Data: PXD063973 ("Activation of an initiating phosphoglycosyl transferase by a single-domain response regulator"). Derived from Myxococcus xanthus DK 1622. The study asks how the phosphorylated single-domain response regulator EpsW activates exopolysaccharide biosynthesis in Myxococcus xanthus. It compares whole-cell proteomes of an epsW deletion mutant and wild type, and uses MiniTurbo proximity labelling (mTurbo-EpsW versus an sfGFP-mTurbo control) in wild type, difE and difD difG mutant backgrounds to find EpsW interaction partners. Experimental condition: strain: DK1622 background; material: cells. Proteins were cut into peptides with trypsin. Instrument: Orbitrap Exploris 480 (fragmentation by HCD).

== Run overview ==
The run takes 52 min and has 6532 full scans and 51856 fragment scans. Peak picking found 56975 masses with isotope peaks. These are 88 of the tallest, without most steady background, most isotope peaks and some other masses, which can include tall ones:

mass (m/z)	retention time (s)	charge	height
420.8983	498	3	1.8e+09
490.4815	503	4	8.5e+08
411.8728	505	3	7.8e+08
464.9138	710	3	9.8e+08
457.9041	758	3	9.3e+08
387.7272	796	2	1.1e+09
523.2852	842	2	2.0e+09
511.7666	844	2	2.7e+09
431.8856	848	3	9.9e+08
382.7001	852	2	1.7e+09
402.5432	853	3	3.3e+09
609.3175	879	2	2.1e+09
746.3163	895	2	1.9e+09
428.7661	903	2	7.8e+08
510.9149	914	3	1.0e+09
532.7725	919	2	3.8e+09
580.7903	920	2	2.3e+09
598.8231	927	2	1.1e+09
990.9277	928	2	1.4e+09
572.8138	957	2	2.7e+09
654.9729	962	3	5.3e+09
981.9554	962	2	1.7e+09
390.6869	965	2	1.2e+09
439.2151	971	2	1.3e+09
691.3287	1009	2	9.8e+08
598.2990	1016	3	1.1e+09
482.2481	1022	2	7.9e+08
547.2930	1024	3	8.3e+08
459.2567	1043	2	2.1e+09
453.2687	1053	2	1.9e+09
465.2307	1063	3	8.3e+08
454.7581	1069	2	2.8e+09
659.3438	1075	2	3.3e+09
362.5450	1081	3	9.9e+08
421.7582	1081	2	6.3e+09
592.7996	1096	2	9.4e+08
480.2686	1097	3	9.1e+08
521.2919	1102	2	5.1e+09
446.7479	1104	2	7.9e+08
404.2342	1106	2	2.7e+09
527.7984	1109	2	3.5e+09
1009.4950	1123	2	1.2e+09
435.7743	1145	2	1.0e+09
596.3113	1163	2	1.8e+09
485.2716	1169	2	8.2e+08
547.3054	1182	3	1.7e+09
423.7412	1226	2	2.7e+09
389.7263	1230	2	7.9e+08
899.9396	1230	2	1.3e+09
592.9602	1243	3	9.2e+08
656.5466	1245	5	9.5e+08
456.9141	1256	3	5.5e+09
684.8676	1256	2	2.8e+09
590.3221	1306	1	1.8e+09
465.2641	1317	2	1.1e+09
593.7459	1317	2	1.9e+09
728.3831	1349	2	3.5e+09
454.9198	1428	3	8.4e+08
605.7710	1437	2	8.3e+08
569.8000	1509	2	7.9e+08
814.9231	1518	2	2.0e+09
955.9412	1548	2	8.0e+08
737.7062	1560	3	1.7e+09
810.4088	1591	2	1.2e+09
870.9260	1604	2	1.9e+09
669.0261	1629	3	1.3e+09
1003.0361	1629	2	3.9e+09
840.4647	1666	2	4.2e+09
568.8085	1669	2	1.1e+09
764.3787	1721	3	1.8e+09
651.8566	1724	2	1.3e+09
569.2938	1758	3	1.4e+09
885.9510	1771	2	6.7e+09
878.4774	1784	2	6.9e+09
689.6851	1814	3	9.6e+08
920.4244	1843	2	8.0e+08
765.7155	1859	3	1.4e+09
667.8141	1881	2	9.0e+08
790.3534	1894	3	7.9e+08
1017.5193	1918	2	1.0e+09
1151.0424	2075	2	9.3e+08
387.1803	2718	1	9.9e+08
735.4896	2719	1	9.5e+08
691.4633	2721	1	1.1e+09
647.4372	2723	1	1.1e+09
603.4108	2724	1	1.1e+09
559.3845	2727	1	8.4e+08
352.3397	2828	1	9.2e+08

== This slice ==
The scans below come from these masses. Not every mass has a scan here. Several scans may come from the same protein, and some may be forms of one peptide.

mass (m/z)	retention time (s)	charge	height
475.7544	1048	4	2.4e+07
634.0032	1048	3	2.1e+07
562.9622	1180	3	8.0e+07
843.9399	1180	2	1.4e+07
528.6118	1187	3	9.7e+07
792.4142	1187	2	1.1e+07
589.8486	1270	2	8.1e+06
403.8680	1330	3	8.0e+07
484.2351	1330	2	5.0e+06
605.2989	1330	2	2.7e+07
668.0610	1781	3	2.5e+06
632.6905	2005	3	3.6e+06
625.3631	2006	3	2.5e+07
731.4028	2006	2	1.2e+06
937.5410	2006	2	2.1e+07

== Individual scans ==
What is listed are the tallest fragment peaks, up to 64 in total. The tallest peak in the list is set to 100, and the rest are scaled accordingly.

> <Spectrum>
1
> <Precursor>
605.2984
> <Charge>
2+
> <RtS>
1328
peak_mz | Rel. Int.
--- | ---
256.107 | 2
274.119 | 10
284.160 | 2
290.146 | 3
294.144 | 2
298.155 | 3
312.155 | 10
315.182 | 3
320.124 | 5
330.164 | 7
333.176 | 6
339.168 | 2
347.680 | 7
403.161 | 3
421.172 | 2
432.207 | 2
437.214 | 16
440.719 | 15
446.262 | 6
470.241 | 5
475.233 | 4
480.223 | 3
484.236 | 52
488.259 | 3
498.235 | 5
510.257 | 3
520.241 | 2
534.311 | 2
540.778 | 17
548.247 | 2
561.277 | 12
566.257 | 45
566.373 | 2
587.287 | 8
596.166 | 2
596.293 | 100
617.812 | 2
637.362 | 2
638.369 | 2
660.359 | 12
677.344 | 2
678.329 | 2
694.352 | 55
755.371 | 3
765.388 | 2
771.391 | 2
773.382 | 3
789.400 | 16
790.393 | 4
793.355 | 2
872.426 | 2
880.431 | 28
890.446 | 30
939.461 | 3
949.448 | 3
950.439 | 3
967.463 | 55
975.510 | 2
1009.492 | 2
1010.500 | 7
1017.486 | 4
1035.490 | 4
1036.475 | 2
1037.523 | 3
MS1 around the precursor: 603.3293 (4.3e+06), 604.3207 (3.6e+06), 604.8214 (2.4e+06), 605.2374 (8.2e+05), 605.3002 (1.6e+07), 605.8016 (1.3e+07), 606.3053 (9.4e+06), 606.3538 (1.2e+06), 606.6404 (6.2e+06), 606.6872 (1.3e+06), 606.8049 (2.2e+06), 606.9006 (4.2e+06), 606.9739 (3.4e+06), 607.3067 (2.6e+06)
Matched peaks: 256.107 (SW-H2O internal), 274.119 (SW internal), 290.146 (y2), 312.155 (b3-H2O), 315.182 (WK internal), 330.164 (b3), 339.168 (y5-NH3++), 347.680 (y5++), 432.207 (y6-NH3++), 437.214 (y3), 440.719 (y6++), 475.233 (y7-H2O++), 484.236 (y7++), 498.235 (b4-H2O), 520.241 (KEFD internal), 540.778 (y8++), 548.247 (y4-H2O), 566.257 (y4), 596.293 (prec-H2O++), 694.352 (y5), 755.371 (b6-H2O), 773.382 (b6), 880.431 (y6), 949.448 (y7-H2O), 950.439 (y7-NH3), 967.463 (y7)
Putative peptide: ELSWKEFDR
P(correct): 0.99
Also possible: nothing close
Protein: Phosphoribosyl transferase domain protein (MXAN_1075, Q1DDD8)

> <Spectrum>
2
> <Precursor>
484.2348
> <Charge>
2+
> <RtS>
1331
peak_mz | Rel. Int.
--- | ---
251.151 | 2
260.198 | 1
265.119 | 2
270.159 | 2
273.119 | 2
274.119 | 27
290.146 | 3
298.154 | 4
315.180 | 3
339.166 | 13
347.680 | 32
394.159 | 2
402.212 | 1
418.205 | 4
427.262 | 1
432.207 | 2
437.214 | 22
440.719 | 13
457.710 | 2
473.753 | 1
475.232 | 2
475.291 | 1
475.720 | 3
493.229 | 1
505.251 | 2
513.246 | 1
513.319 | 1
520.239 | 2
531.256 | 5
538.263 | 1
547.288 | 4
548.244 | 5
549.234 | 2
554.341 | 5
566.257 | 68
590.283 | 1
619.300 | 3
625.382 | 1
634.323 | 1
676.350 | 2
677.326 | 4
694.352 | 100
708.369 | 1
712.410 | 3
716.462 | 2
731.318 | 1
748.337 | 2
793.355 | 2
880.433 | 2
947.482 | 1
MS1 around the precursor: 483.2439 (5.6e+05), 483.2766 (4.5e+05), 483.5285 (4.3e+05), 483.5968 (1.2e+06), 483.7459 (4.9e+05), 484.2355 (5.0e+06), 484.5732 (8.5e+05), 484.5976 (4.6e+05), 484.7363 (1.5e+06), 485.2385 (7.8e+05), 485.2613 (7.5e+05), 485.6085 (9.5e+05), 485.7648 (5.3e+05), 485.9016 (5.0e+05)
Relative to scan 1, the neutral mass is about 242.13 Da lighter. The two peak together, so the shorter may have broken off the longer in the ion source. Shared peaks include scan 1's y2, y3, y4, y5, y5++, y6 and y6++. Shifted by that mass: that scan's b6 to 531.256 (b4 here).
Matched peaks: 273.119 (y2-NH3), 274.119 (b2), 290.146 (y2), 315.180 (WK internal), 339.166 (y5-NH3++), 347.680 (y5++), 402.212 (b3), 432.207 (y6-NH3++), 437.214 (y3), 440.719 (y6++), 475.232 (prec-H2O++), 475.720 (prec-NH3++), 513.246 (b4-H2O), 520.239 (KEFD internal), 531.256 (b4), 548.244 (y4-H2O), 549.234 (y4-NH3), 566.257 (y4), 677.326 (y5-NH3), 694.352 (y5), 793.355 (b6), 880.433 (y6)
Putative peptide: SWKEFDR
P(correct): 0.99
Also possible: nothing close
Protein: Phosphoribosyl transferase domain protein (MXAN_1075, Q1DDD8)

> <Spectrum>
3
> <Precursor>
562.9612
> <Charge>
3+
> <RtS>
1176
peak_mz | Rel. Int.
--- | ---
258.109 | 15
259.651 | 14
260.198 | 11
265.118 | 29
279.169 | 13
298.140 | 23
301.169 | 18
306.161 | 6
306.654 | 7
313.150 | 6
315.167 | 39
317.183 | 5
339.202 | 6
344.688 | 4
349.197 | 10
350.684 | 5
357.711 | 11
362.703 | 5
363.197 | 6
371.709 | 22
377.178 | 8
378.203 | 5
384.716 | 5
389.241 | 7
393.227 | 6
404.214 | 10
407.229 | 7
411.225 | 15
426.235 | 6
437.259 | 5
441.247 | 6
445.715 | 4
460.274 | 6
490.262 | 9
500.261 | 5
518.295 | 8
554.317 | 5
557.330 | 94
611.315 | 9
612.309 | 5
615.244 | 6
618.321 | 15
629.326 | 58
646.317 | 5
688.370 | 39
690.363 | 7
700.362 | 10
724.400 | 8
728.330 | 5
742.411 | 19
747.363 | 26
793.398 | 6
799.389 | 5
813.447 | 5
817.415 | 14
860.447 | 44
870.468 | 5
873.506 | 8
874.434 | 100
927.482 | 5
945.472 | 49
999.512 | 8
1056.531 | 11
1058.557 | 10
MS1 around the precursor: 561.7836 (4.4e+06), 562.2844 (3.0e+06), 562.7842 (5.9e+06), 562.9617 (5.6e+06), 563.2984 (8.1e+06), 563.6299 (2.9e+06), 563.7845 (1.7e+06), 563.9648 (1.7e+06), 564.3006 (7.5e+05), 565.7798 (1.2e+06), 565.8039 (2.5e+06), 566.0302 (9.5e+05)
Matched peaks: 258.109 (AGE internal), 260.198 (y2), 279.169 (y5++), 298.140 (PAE internal), 306.161 (b6-H2O++), 306.654 (b6-NH3++), 313.150 (SPQ internal), 315.167 (b6++), 317.183 (b3), 339.202 (PQL internal), 344.688 (y6++), 362.703 (b7-H2O++), 363.197 (b7-NH3++), 371.709 (b7++), 389.241 (y3), 404.214 (b4), 407.229 (b8++), 411.225 (PAEL internal), 426.235 (SPQL internal), 441.247 (KSPQ internal), 460.274 (y4), 500.261 (b10++), 557.330 (y5), 611.315 (b6-H2O), 629.326 (b6), 688.370 (y6), 724.400 (b7-H2O), 742.411 (b7), 813.447 (b8), 817.415 (y7), 870.468 (b9), 874.434 (y8), 945.472 (y9), 999.512 (b10), 1058.557 (y10)
Putative peptide: TSKSPQLAGEMPAELK
P(correct): 0.99
Also possible: nothing close
Protein: Phosphoribosyl transferase domain protein (MXAN_1075, Q1DDD8)

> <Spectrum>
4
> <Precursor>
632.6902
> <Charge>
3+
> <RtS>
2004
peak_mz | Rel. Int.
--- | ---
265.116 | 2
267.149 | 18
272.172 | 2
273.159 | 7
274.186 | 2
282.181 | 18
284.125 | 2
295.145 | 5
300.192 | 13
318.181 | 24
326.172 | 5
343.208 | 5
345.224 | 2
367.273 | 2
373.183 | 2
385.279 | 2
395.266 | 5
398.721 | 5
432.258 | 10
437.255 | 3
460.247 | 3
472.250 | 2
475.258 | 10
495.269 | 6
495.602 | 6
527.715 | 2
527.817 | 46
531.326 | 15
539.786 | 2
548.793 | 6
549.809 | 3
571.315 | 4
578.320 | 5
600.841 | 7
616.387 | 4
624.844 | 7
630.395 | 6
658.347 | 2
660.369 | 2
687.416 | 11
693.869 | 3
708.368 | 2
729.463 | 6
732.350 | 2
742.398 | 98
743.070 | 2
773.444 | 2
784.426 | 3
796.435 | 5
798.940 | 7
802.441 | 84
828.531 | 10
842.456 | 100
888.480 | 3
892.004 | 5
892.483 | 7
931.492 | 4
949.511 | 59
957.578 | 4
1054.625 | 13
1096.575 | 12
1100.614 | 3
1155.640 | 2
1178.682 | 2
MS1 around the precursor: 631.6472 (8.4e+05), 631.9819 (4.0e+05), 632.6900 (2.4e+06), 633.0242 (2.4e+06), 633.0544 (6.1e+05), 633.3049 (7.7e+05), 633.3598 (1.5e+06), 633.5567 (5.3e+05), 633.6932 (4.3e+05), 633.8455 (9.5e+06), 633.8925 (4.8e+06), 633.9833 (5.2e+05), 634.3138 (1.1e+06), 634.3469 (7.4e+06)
Matched peaks: 272.172 (y2), 282.181 (b3-H2O), 300.192 (b3), 343.208 (y3), 395.266 (b4-H2O), 398.721 (y7++), 472.250 (y4), 571.315 (y5), 658.347 (y12++), 693.869 (y13++), 742.398 (y14++), 796.435 (y7), 798.940 (y15++), 842.456 (y16++), 1178.682 (y11)
Putative peptide: LVSIPADVVLAPQVEAPR with a sodium ion in place of a proton (+21.982 Da); the site is not settled
P(correct): 0.90
Also possible: nothing close
Protein: Phosphoribosyl transferase domain protein (MXAN_1075, Q1DDD8)

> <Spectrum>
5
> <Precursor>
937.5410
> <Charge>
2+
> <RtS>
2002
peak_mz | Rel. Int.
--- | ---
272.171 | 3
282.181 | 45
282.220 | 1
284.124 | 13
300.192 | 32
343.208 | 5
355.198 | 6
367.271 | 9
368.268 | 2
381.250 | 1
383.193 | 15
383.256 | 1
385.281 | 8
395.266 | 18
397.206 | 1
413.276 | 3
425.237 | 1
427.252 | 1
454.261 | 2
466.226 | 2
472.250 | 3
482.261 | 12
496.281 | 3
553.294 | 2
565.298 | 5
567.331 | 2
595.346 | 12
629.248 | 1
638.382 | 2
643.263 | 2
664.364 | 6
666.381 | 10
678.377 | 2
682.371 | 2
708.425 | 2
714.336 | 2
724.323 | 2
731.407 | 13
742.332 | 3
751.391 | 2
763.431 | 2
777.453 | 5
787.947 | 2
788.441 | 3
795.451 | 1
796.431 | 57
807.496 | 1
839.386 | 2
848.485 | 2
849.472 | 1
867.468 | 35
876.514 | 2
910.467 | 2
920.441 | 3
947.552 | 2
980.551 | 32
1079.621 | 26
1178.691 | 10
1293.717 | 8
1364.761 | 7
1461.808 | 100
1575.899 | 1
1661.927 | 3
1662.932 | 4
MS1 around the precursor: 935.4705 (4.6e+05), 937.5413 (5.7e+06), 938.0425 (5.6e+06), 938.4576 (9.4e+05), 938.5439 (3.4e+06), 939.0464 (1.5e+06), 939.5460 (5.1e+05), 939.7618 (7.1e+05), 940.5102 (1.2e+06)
Relative to scan 4, the neutral mass is about 21.98 Da lighter. Recurring here: scan 4's b3, y2, y3, y4, y7 and y11. Moved by the same mass, divided by the ion's charge: that scan's y14++ to 731.407, y15++ to 787.947.
Matched peaks: 272.171 (y2), 282.181 (b3-H2O), 284.124 (PAD internal), 300.192 (b3), 343.208 (y3), 381.250 (VLAP internal), 383.193 (PADV internal), 385.281 (a4), 395.266 (b4-H2O), 397.206 (IPAD internal), 413.276 (b4), 427.252 (DVVL internal), 472.250 (y4), 482.261 (y9-NH3++), 595.346 (PADVVL internal), 678.377 (b7-H2O), 731.407 (y14++), 777.453 (b8-H2O), 787.947 (y15++), 788.441 (y15++ isotope), 796.431 (y7), 867.468 (y8), 876.514 (b9-H2O), 980.551 (y9), 1079.621 (y10), 1178.691 (y11), 1293.717 (y12), 1364.761 (y13), 1461.808 (y14), 1661.927 (y16), 1662.932 (y16 isotope)
Putative peptide: LVSIPADVVLAPQVEAPR
P(correct): 0.99
Also possible: nothing close
Protein: Phosphoribosyl transferase domain protein (MXAN_1075, Q1DDD8)

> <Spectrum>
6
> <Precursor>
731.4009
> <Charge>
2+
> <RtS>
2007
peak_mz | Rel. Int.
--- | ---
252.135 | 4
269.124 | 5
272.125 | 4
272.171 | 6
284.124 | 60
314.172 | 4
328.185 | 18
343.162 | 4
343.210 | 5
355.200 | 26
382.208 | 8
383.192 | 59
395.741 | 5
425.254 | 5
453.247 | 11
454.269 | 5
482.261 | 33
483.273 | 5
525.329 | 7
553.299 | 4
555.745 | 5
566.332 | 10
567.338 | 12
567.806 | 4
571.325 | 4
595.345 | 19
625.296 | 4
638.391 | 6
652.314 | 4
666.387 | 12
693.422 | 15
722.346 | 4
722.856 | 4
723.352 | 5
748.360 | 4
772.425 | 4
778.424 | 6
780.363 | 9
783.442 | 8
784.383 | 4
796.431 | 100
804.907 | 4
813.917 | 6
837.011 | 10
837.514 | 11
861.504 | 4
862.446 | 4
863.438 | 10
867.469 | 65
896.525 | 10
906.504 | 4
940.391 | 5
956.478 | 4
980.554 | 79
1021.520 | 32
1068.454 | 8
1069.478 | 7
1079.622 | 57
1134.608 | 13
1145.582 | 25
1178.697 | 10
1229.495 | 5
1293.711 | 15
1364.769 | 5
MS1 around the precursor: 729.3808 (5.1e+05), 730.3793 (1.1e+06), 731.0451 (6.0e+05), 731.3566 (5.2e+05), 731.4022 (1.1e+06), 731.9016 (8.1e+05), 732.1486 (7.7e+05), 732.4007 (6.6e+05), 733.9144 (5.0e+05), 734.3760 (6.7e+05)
Compared with scan 5, this peptide measures about 412.28 Da lighter. The two peak together, so the shorter may have broken off the longer in the ion source. The peaks in common include that scan's y3, y7, y8, y9, y10, y11, y12 and y13.
Matched peaks: 272.171 (y2), 284.124 (b3), 314.172 (DVV internal), 343.210 (y3), 355.200 (a4), 383.192 (b4), 454.269 (a5), 482.261 (b5), 571.325 (y5), 595.345 (b6), 638.391 (a7), 666.387 (b7), 778.424 (y7-H2O), 796.431 (y7), 867.469 (y8), 980.554 (y9), 1079.622 (y10), 1178.697 (y11), 1293.711 (y12), 1364.769 (y13)
Putative peptide: PADVVLAPQVEAPR
P(correct): 0.90
Also possible: nothing close
Protein: Phosphoribosyl transferase domain protein (MXAN_1075, Q1DDD8)

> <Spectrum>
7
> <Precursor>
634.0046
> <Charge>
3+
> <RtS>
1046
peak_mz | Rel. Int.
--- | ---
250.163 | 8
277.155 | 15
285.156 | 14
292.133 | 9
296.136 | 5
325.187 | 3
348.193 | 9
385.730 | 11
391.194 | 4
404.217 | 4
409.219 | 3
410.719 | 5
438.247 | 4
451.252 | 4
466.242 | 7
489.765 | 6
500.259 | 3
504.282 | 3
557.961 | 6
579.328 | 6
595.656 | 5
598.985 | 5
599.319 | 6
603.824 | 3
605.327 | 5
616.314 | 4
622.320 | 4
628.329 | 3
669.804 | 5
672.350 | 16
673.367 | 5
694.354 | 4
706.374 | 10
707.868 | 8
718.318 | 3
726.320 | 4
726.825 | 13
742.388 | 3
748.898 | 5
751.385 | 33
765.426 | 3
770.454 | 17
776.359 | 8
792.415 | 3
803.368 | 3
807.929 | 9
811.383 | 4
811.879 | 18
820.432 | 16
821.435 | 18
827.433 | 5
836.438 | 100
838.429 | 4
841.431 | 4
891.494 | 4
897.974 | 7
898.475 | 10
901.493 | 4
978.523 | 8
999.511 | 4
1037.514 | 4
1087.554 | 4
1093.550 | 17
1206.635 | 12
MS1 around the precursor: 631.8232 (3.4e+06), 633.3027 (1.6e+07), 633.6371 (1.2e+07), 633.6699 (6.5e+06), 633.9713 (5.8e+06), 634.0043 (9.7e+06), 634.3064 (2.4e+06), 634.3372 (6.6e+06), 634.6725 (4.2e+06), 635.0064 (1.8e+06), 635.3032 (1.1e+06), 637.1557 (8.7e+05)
Matched peaks: 285.156 (b3), 296.136 (SAH internal), 391.194 (y3), 409.219 (ISAH internal), 489.765 (y9++), 504.282 (y4), 557.961 (y16+++), 595.656 (y17+++), 603.824 (y11++), 605.327 (y5), 672.350 (y12++), 706.374 (y6), 707.868 (y13++), 751.385 (y14++), 807.929 (y15++), 827.433 (y16-H2O++), 836.438 (y16++), 891.494 (y8), 978.523 (y9), 1093.550 (y10), 1206.635 (y11)
Putative peptide: NIGISAHIDSGKTTLSER isolated at M+1
P(correct): 0.90
Also possible: nothing close
Protein: Elongation factor G 1 (fusA1, Q1D9P5)

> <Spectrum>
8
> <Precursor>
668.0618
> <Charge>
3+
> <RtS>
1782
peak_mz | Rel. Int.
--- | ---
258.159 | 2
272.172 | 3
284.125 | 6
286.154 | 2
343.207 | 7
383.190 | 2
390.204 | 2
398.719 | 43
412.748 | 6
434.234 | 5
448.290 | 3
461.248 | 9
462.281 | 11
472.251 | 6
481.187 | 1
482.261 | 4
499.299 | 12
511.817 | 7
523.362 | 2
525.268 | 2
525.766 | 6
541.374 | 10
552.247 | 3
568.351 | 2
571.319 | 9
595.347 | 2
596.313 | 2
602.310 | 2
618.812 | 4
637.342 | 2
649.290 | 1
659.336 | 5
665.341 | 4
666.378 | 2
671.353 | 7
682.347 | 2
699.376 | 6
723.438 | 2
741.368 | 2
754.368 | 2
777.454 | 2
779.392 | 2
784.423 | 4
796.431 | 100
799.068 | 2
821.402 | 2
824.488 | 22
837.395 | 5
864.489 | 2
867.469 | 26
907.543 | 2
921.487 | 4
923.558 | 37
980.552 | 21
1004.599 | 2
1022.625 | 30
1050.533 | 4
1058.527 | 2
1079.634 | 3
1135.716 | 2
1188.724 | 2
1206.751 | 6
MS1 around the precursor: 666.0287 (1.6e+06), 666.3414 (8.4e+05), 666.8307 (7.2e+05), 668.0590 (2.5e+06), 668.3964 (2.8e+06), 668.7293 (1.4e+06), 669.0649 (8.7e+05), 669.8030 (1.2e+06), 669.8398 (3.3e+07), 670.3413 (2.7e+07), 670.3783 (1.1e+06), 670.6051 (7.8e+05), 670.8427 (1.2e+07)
Relative to scan 5, this peptide measures about 128.10 Da heavier. The peaks in common include scan 5's y2, y3, y4, y7, y8, y9 and y10. Shifted by that mass: scan 5's b4 to 541.374 (b5 here).
Matched peaks: 272.172 (y2), 284.125 (PAD internal), 343.207 (y3), 383.190 (PADV internal), 390.204 (y7-NH3++), 398.719 (y7++), 412.748 (b8++), 434.234 (y8++), 462.281 (b9++), 472.251 (y4), 482.261 (y9-NH3++), 511.817 (b10++), 523.362 (b5-H2O), 525.268 (PQVEA internal), 541.374 (b5), 568.351 (b11++), 571.319 (y5), 595.347 (PADVVL internal), 682.347 (y6-NH3), 699.376 (y6), 796.431 (y7), 824.488 (b8), 867.469 (y8), 923.558 (b9), 980.552 (y9), 1022.625 (b10), 1079.634 (y10), 1135.716 (b11), 1188.724 (b12-H2O), 1206.751 (b12)
Putative peptide: KLVSIPADVVLAPQVEAPR
P(correct): 0.99
Also possible: nothing close
Protein: Phosphoribosyl transferase domain protein (MXAN_1075, Q1DDD8)

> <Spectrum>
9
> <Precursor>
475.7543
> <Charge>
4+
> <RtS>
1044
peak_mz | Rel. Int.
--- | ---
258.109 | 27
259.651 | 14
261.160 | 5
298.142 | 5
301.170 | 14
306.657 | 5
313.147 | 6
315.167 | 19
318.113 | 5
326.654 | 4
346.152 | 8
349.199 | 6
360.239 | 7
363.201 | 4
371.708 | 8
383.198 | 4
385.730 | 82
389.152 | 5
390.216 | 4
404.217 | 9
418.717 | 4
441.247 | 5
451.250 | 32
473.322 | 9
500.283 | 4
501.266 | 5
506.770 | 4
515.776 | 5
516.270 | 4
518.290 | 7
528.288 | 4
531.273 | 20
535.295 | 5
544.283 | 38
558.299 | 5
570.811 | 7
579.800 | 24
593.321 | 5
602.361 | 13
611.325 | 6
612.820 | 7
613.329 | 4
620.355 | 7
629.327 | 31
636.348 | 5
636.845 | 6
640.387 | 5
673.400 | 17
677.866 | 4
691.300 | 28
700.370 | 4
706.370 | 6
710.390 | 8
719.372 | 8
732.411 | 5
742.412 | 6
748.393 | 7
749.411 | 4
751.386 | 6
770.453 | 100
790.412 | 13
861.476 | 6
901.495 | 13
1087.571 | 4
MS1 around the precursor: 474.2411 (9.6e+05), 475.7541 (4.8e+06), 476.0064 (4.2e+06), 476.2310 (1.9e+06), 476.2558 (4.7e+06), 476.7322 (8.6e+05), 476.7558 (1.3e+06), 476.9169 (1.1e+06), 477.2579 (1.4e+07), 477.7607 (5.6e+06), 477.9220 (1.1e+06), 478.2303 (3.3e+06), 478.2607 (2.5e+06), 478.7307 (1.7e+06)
Relative to scan 3, this peptide measures about 213.13 Da heavier. Recurring here: that scan's b4, b6, b6++, b7 and b7++. Moved by the same mass, divided by the ion's charge: scan 3's y2 to 473.322 (y4 here), y3 to 602.361 (y5 here), y4 to 673.400 (y6 here), y5 to 770.453 (y7 here), y5++ to 385.730 (y7++ here).
Matched peaks: 258.109 (AGE internal), 298.142 (PAE internal), 301.170 (y8+++), 306.657 (b6-NH3++), 315.167 (b6++), 318.113 (GEM internal), 360.239 (y3), 363.201 (b7-NH3++), 371.708 (b7++), 385.730 (y7++), 389.152 (AGEM internal), 404.217 (b4), 441.247 (KSPQ internal), 451.250 (y8++), 473.322 (y4), 501.266 (b5), 506.770 (y9-H2O++), 515.776 (y9++), 544.283 (y10++), 579.800 (y11++), 602.361 (y5), 611.325 (b6-H2O), 629.327 (b6), 636.348 (y12++), 636.845 (y12++ isotope), 673.400 (y6), 700.370 (y13++), 742.412 (b7), 770.453 (y7), 901.495 (y8), 1087.571 (y10)
Putative peptide: TSKSPQLAGEMPAELKGR
P(correct): 0.99
Also possible: nothing close
Protein: Phosphoribosyl transferase domain protein (MXAN_1075, Q1DDD8)

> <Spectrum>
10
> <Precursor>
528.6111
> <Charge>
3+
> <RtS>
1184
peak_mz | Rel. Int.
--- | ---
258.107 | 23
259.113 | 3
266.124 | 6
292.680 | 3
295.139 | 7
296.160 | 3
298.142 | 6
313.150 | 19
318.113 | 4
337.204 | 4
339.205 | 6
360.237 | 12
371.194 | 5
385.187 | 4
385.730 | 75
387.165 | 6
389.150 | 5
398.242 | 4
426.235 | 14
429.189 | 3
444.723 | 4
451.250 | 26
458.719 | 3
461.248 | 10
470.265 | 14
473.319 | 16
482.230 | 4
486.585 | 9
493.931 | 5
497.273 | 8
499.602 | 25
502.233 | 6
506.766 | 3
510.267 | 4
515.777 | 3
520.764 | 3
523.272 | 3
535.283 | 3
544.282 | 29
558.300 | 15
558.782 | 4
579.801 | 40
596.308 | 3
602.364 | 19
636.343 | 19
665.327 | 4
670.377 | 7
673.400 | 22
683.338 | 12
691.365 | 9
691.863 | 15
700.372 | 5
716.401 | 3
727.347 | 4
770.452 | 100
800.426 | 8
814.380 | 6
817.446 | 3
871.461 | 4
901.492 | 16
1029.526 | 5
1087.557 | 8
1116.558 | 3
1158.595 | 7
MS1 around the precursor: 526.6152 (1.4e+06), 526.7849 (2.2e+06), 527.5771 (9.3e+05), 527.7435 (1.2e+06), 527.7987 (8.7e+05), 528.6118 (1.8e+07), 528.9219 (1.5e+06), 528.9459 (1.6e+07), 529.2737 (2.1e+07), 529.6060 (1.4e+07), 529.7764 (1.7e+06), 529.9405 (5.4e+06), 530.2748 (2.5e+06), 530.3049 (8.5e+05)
Relative to scan 9, this peptide measures about 316.18 Da lighter. Recurring here: scan 9's y8, y8++, y9++, y10, y10++, y11++, y12++ and y13++. Shifted by that mass: that scan's b6 to 313.150 (b3 here), b7 to 426.235 (b4 here).
Matched peaks: 258.107 (AGE internal), 292.680 (y5-H2O++), 295.139 (b3-H2O), 298.142 (PAE internal), 313.150 (b3), 318.113 (GEM internal), 337.204 (y6++), 339.205 (PQL internal), 360.237 (y3), 371.194 (LAGE internal), 385.730 (y7++), 389.150 (AGEM internal), 398.242 (a4), 426.235 (b4), 451.250 (y8++), 473.319 (y4), 497.273 (b5), 499.602 (y14+++), 506.766 (y9-H2O++), 515.777 (y9++), 535.283 (y10-H2O++), 544.282 (y10++), 579.801 (y11++), 596.308 (PQLAGE internal), 602.364 (y5), 636.343 (y12++), 665.327 (b7-H2O), 673.400 (y6), 683.338 (b7), 691.365 (y13-H2O++), 691.863 (y13-NH3++), 700.372 (y13++), 770.452 (y7), 814.380 (b8), 901.492 (y8), 1087.557 (y10), 1158.595 (y11)
Putative peptide: SPQLAGEMPAELKGR
P(correct): 0.99
Also possible: nothing close
Protein: Phosphoribosyl transferase domain protein (MXAN_1075, Q1DDD8)
Likely interfering peptide: GAHYKPDFSLPEPK, 3+, precursor 529.27. Ions: 266.124 (b3), 429.189 (b4), 470.265 (y4), 670.377 (y6), 817.446 (y7), 1029.526 (y9)

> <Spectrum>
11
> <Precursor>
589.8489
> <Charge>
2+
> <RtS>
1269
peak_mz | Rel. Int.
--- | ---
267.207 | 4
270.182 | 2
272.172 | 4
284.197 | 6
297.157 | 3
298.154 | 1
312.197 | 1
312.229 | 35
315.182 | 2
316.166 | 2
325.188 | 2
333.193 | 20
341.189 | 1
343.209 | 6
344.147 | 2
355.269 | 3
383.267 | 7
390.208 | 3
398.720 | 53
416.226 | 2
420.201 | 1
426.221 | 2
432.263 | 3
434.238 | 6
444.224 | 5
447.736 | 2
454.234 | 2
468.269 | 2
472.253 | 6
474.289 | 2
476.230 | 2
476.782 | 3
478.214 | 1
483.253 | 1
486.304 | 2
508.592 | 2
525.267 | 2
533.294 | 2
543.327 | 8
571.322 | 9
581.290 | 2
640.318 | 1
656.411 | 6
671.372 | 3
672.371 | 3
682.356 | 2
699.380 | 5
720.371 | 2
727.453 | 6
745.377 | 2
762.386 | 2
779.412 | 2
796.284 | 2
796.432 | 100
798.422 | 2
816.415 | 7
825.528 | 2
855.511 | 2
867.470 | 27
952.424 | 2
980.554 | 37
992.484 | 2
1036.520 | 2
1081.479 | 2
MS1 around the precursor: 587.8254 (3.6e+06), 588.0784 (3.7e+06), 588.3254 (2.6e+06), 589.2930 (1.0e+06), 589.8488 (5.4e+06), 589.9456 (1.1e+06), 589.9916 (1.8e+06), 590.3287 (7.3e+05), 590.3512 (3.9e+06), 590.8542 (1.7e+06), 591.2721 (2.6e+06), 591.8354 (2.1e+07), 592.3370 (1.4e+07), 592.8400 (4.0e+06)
Compared with scan 6, the neutral mass is about 283.10 Da lighter. The peaks in common include that scan's y2, y3, y5, y7, y8 and y9.
Matched peaks: 272.172 (y2), 284.197 (VLA internal), 297.157 (APQ internal), 312.229 (b3), 325.188 (PQV internal), 341.189 (y6-H2O++), 343.209 (y3), 355.269 (a4), 383.267 (b4), 390.208 (y7-NH3++), 398.720 (y7++), 434.238 (y8++), 454.234 (PQVE internal), 472.253 (y4), 525.267 (PQVEA internal), 571.322 (y5), 682.356 (y6-NH3), 699.380 (y6), 779.412 (y7-NH3), 796.432 (y7), 867.470 (y8), 980.554 (y9)
Putative peptide: VVLAPQVEAPR
P(correct): 0.99
Also possible: nothing close
Protein: Phosphoribosyl transferase domain protein (MXAN_1075, Q1DDD8)

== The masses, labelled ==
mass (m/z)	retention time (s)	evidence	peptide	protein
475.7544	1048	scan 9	TSKSPQLAGEMPAELKGR	Phosphoribosyl transferase domain protein (Q1DDD8)
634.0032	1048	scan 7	NIGISAHIDSGKTTLSER isolated at M+1	fusA1
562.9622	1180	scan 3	TSKSPQLAGEMPAELK	Phosphoribosyl transferase domain protein (Q1DDD8)
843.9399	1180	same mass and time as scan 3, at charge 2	TSKSPQLAGEMPAELK	Phosphoribosyl transferase domain protein (Q1DDD8)
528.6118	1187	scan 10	SPQLAGEMPAELKGR	Phosphoribosyl transferase domain protein (Q1DDD8)
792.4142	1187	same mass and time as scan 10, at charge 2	SPQLAGEMPAELKGR	Phosphoribosyl transferase domain protein (Q1DDD8)
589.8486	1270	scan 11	VVLAPQVEAPR	Phosphoribosyl transferase domain protein (Q1DDD8)
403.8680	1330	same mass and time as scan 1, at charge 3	ELSWKEFDR	Phosphoribosyl transferase domain protein (Q1DDD8)
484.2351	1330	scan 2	SWKEFDR	Phosphoribosyl transferase domain protein (Q1DDD8)
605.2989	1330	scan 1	ELSWKEFDR	Phosphoribosyl transferase domain protein (Q1DDD8)
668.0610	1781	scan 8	KLVSIPADVVLAPQVEAPR	Phosphoribosyl transferase domain protein (Q1DDD8)
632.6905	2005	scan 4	LVSIPADVVLAPQVEAPR, carrying a sodium ion in place of a proton (+21.982 Da) at an undetermined site	Phosphoribosyl transferase domain protein (Q1DDD8)
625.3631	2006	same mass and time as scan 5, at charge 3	LVSIPADVVLAPQVEAPR	Phosphoribosyl transferase domain protein (Q1DDD8)
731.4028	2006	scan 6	PADVVLAPQVEAPR	Phosphoribosyl transferase domain protein (Q1DDD8)
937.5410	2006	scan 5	LVSIPADVVLAPQVEAPR	Phosphoribosyl transferase domain protein (Q1DDD8)

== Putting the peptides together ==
- Scans 1, 2, 3, 4, 5, 6, 8, 9, 10 and 11: 9 peptides of Phosphoribosyl transferase domain protein (MXAN_1075, Q1DDD8). These scans cover residues 47-65, 84-92 and 151-168 of its 247 residues.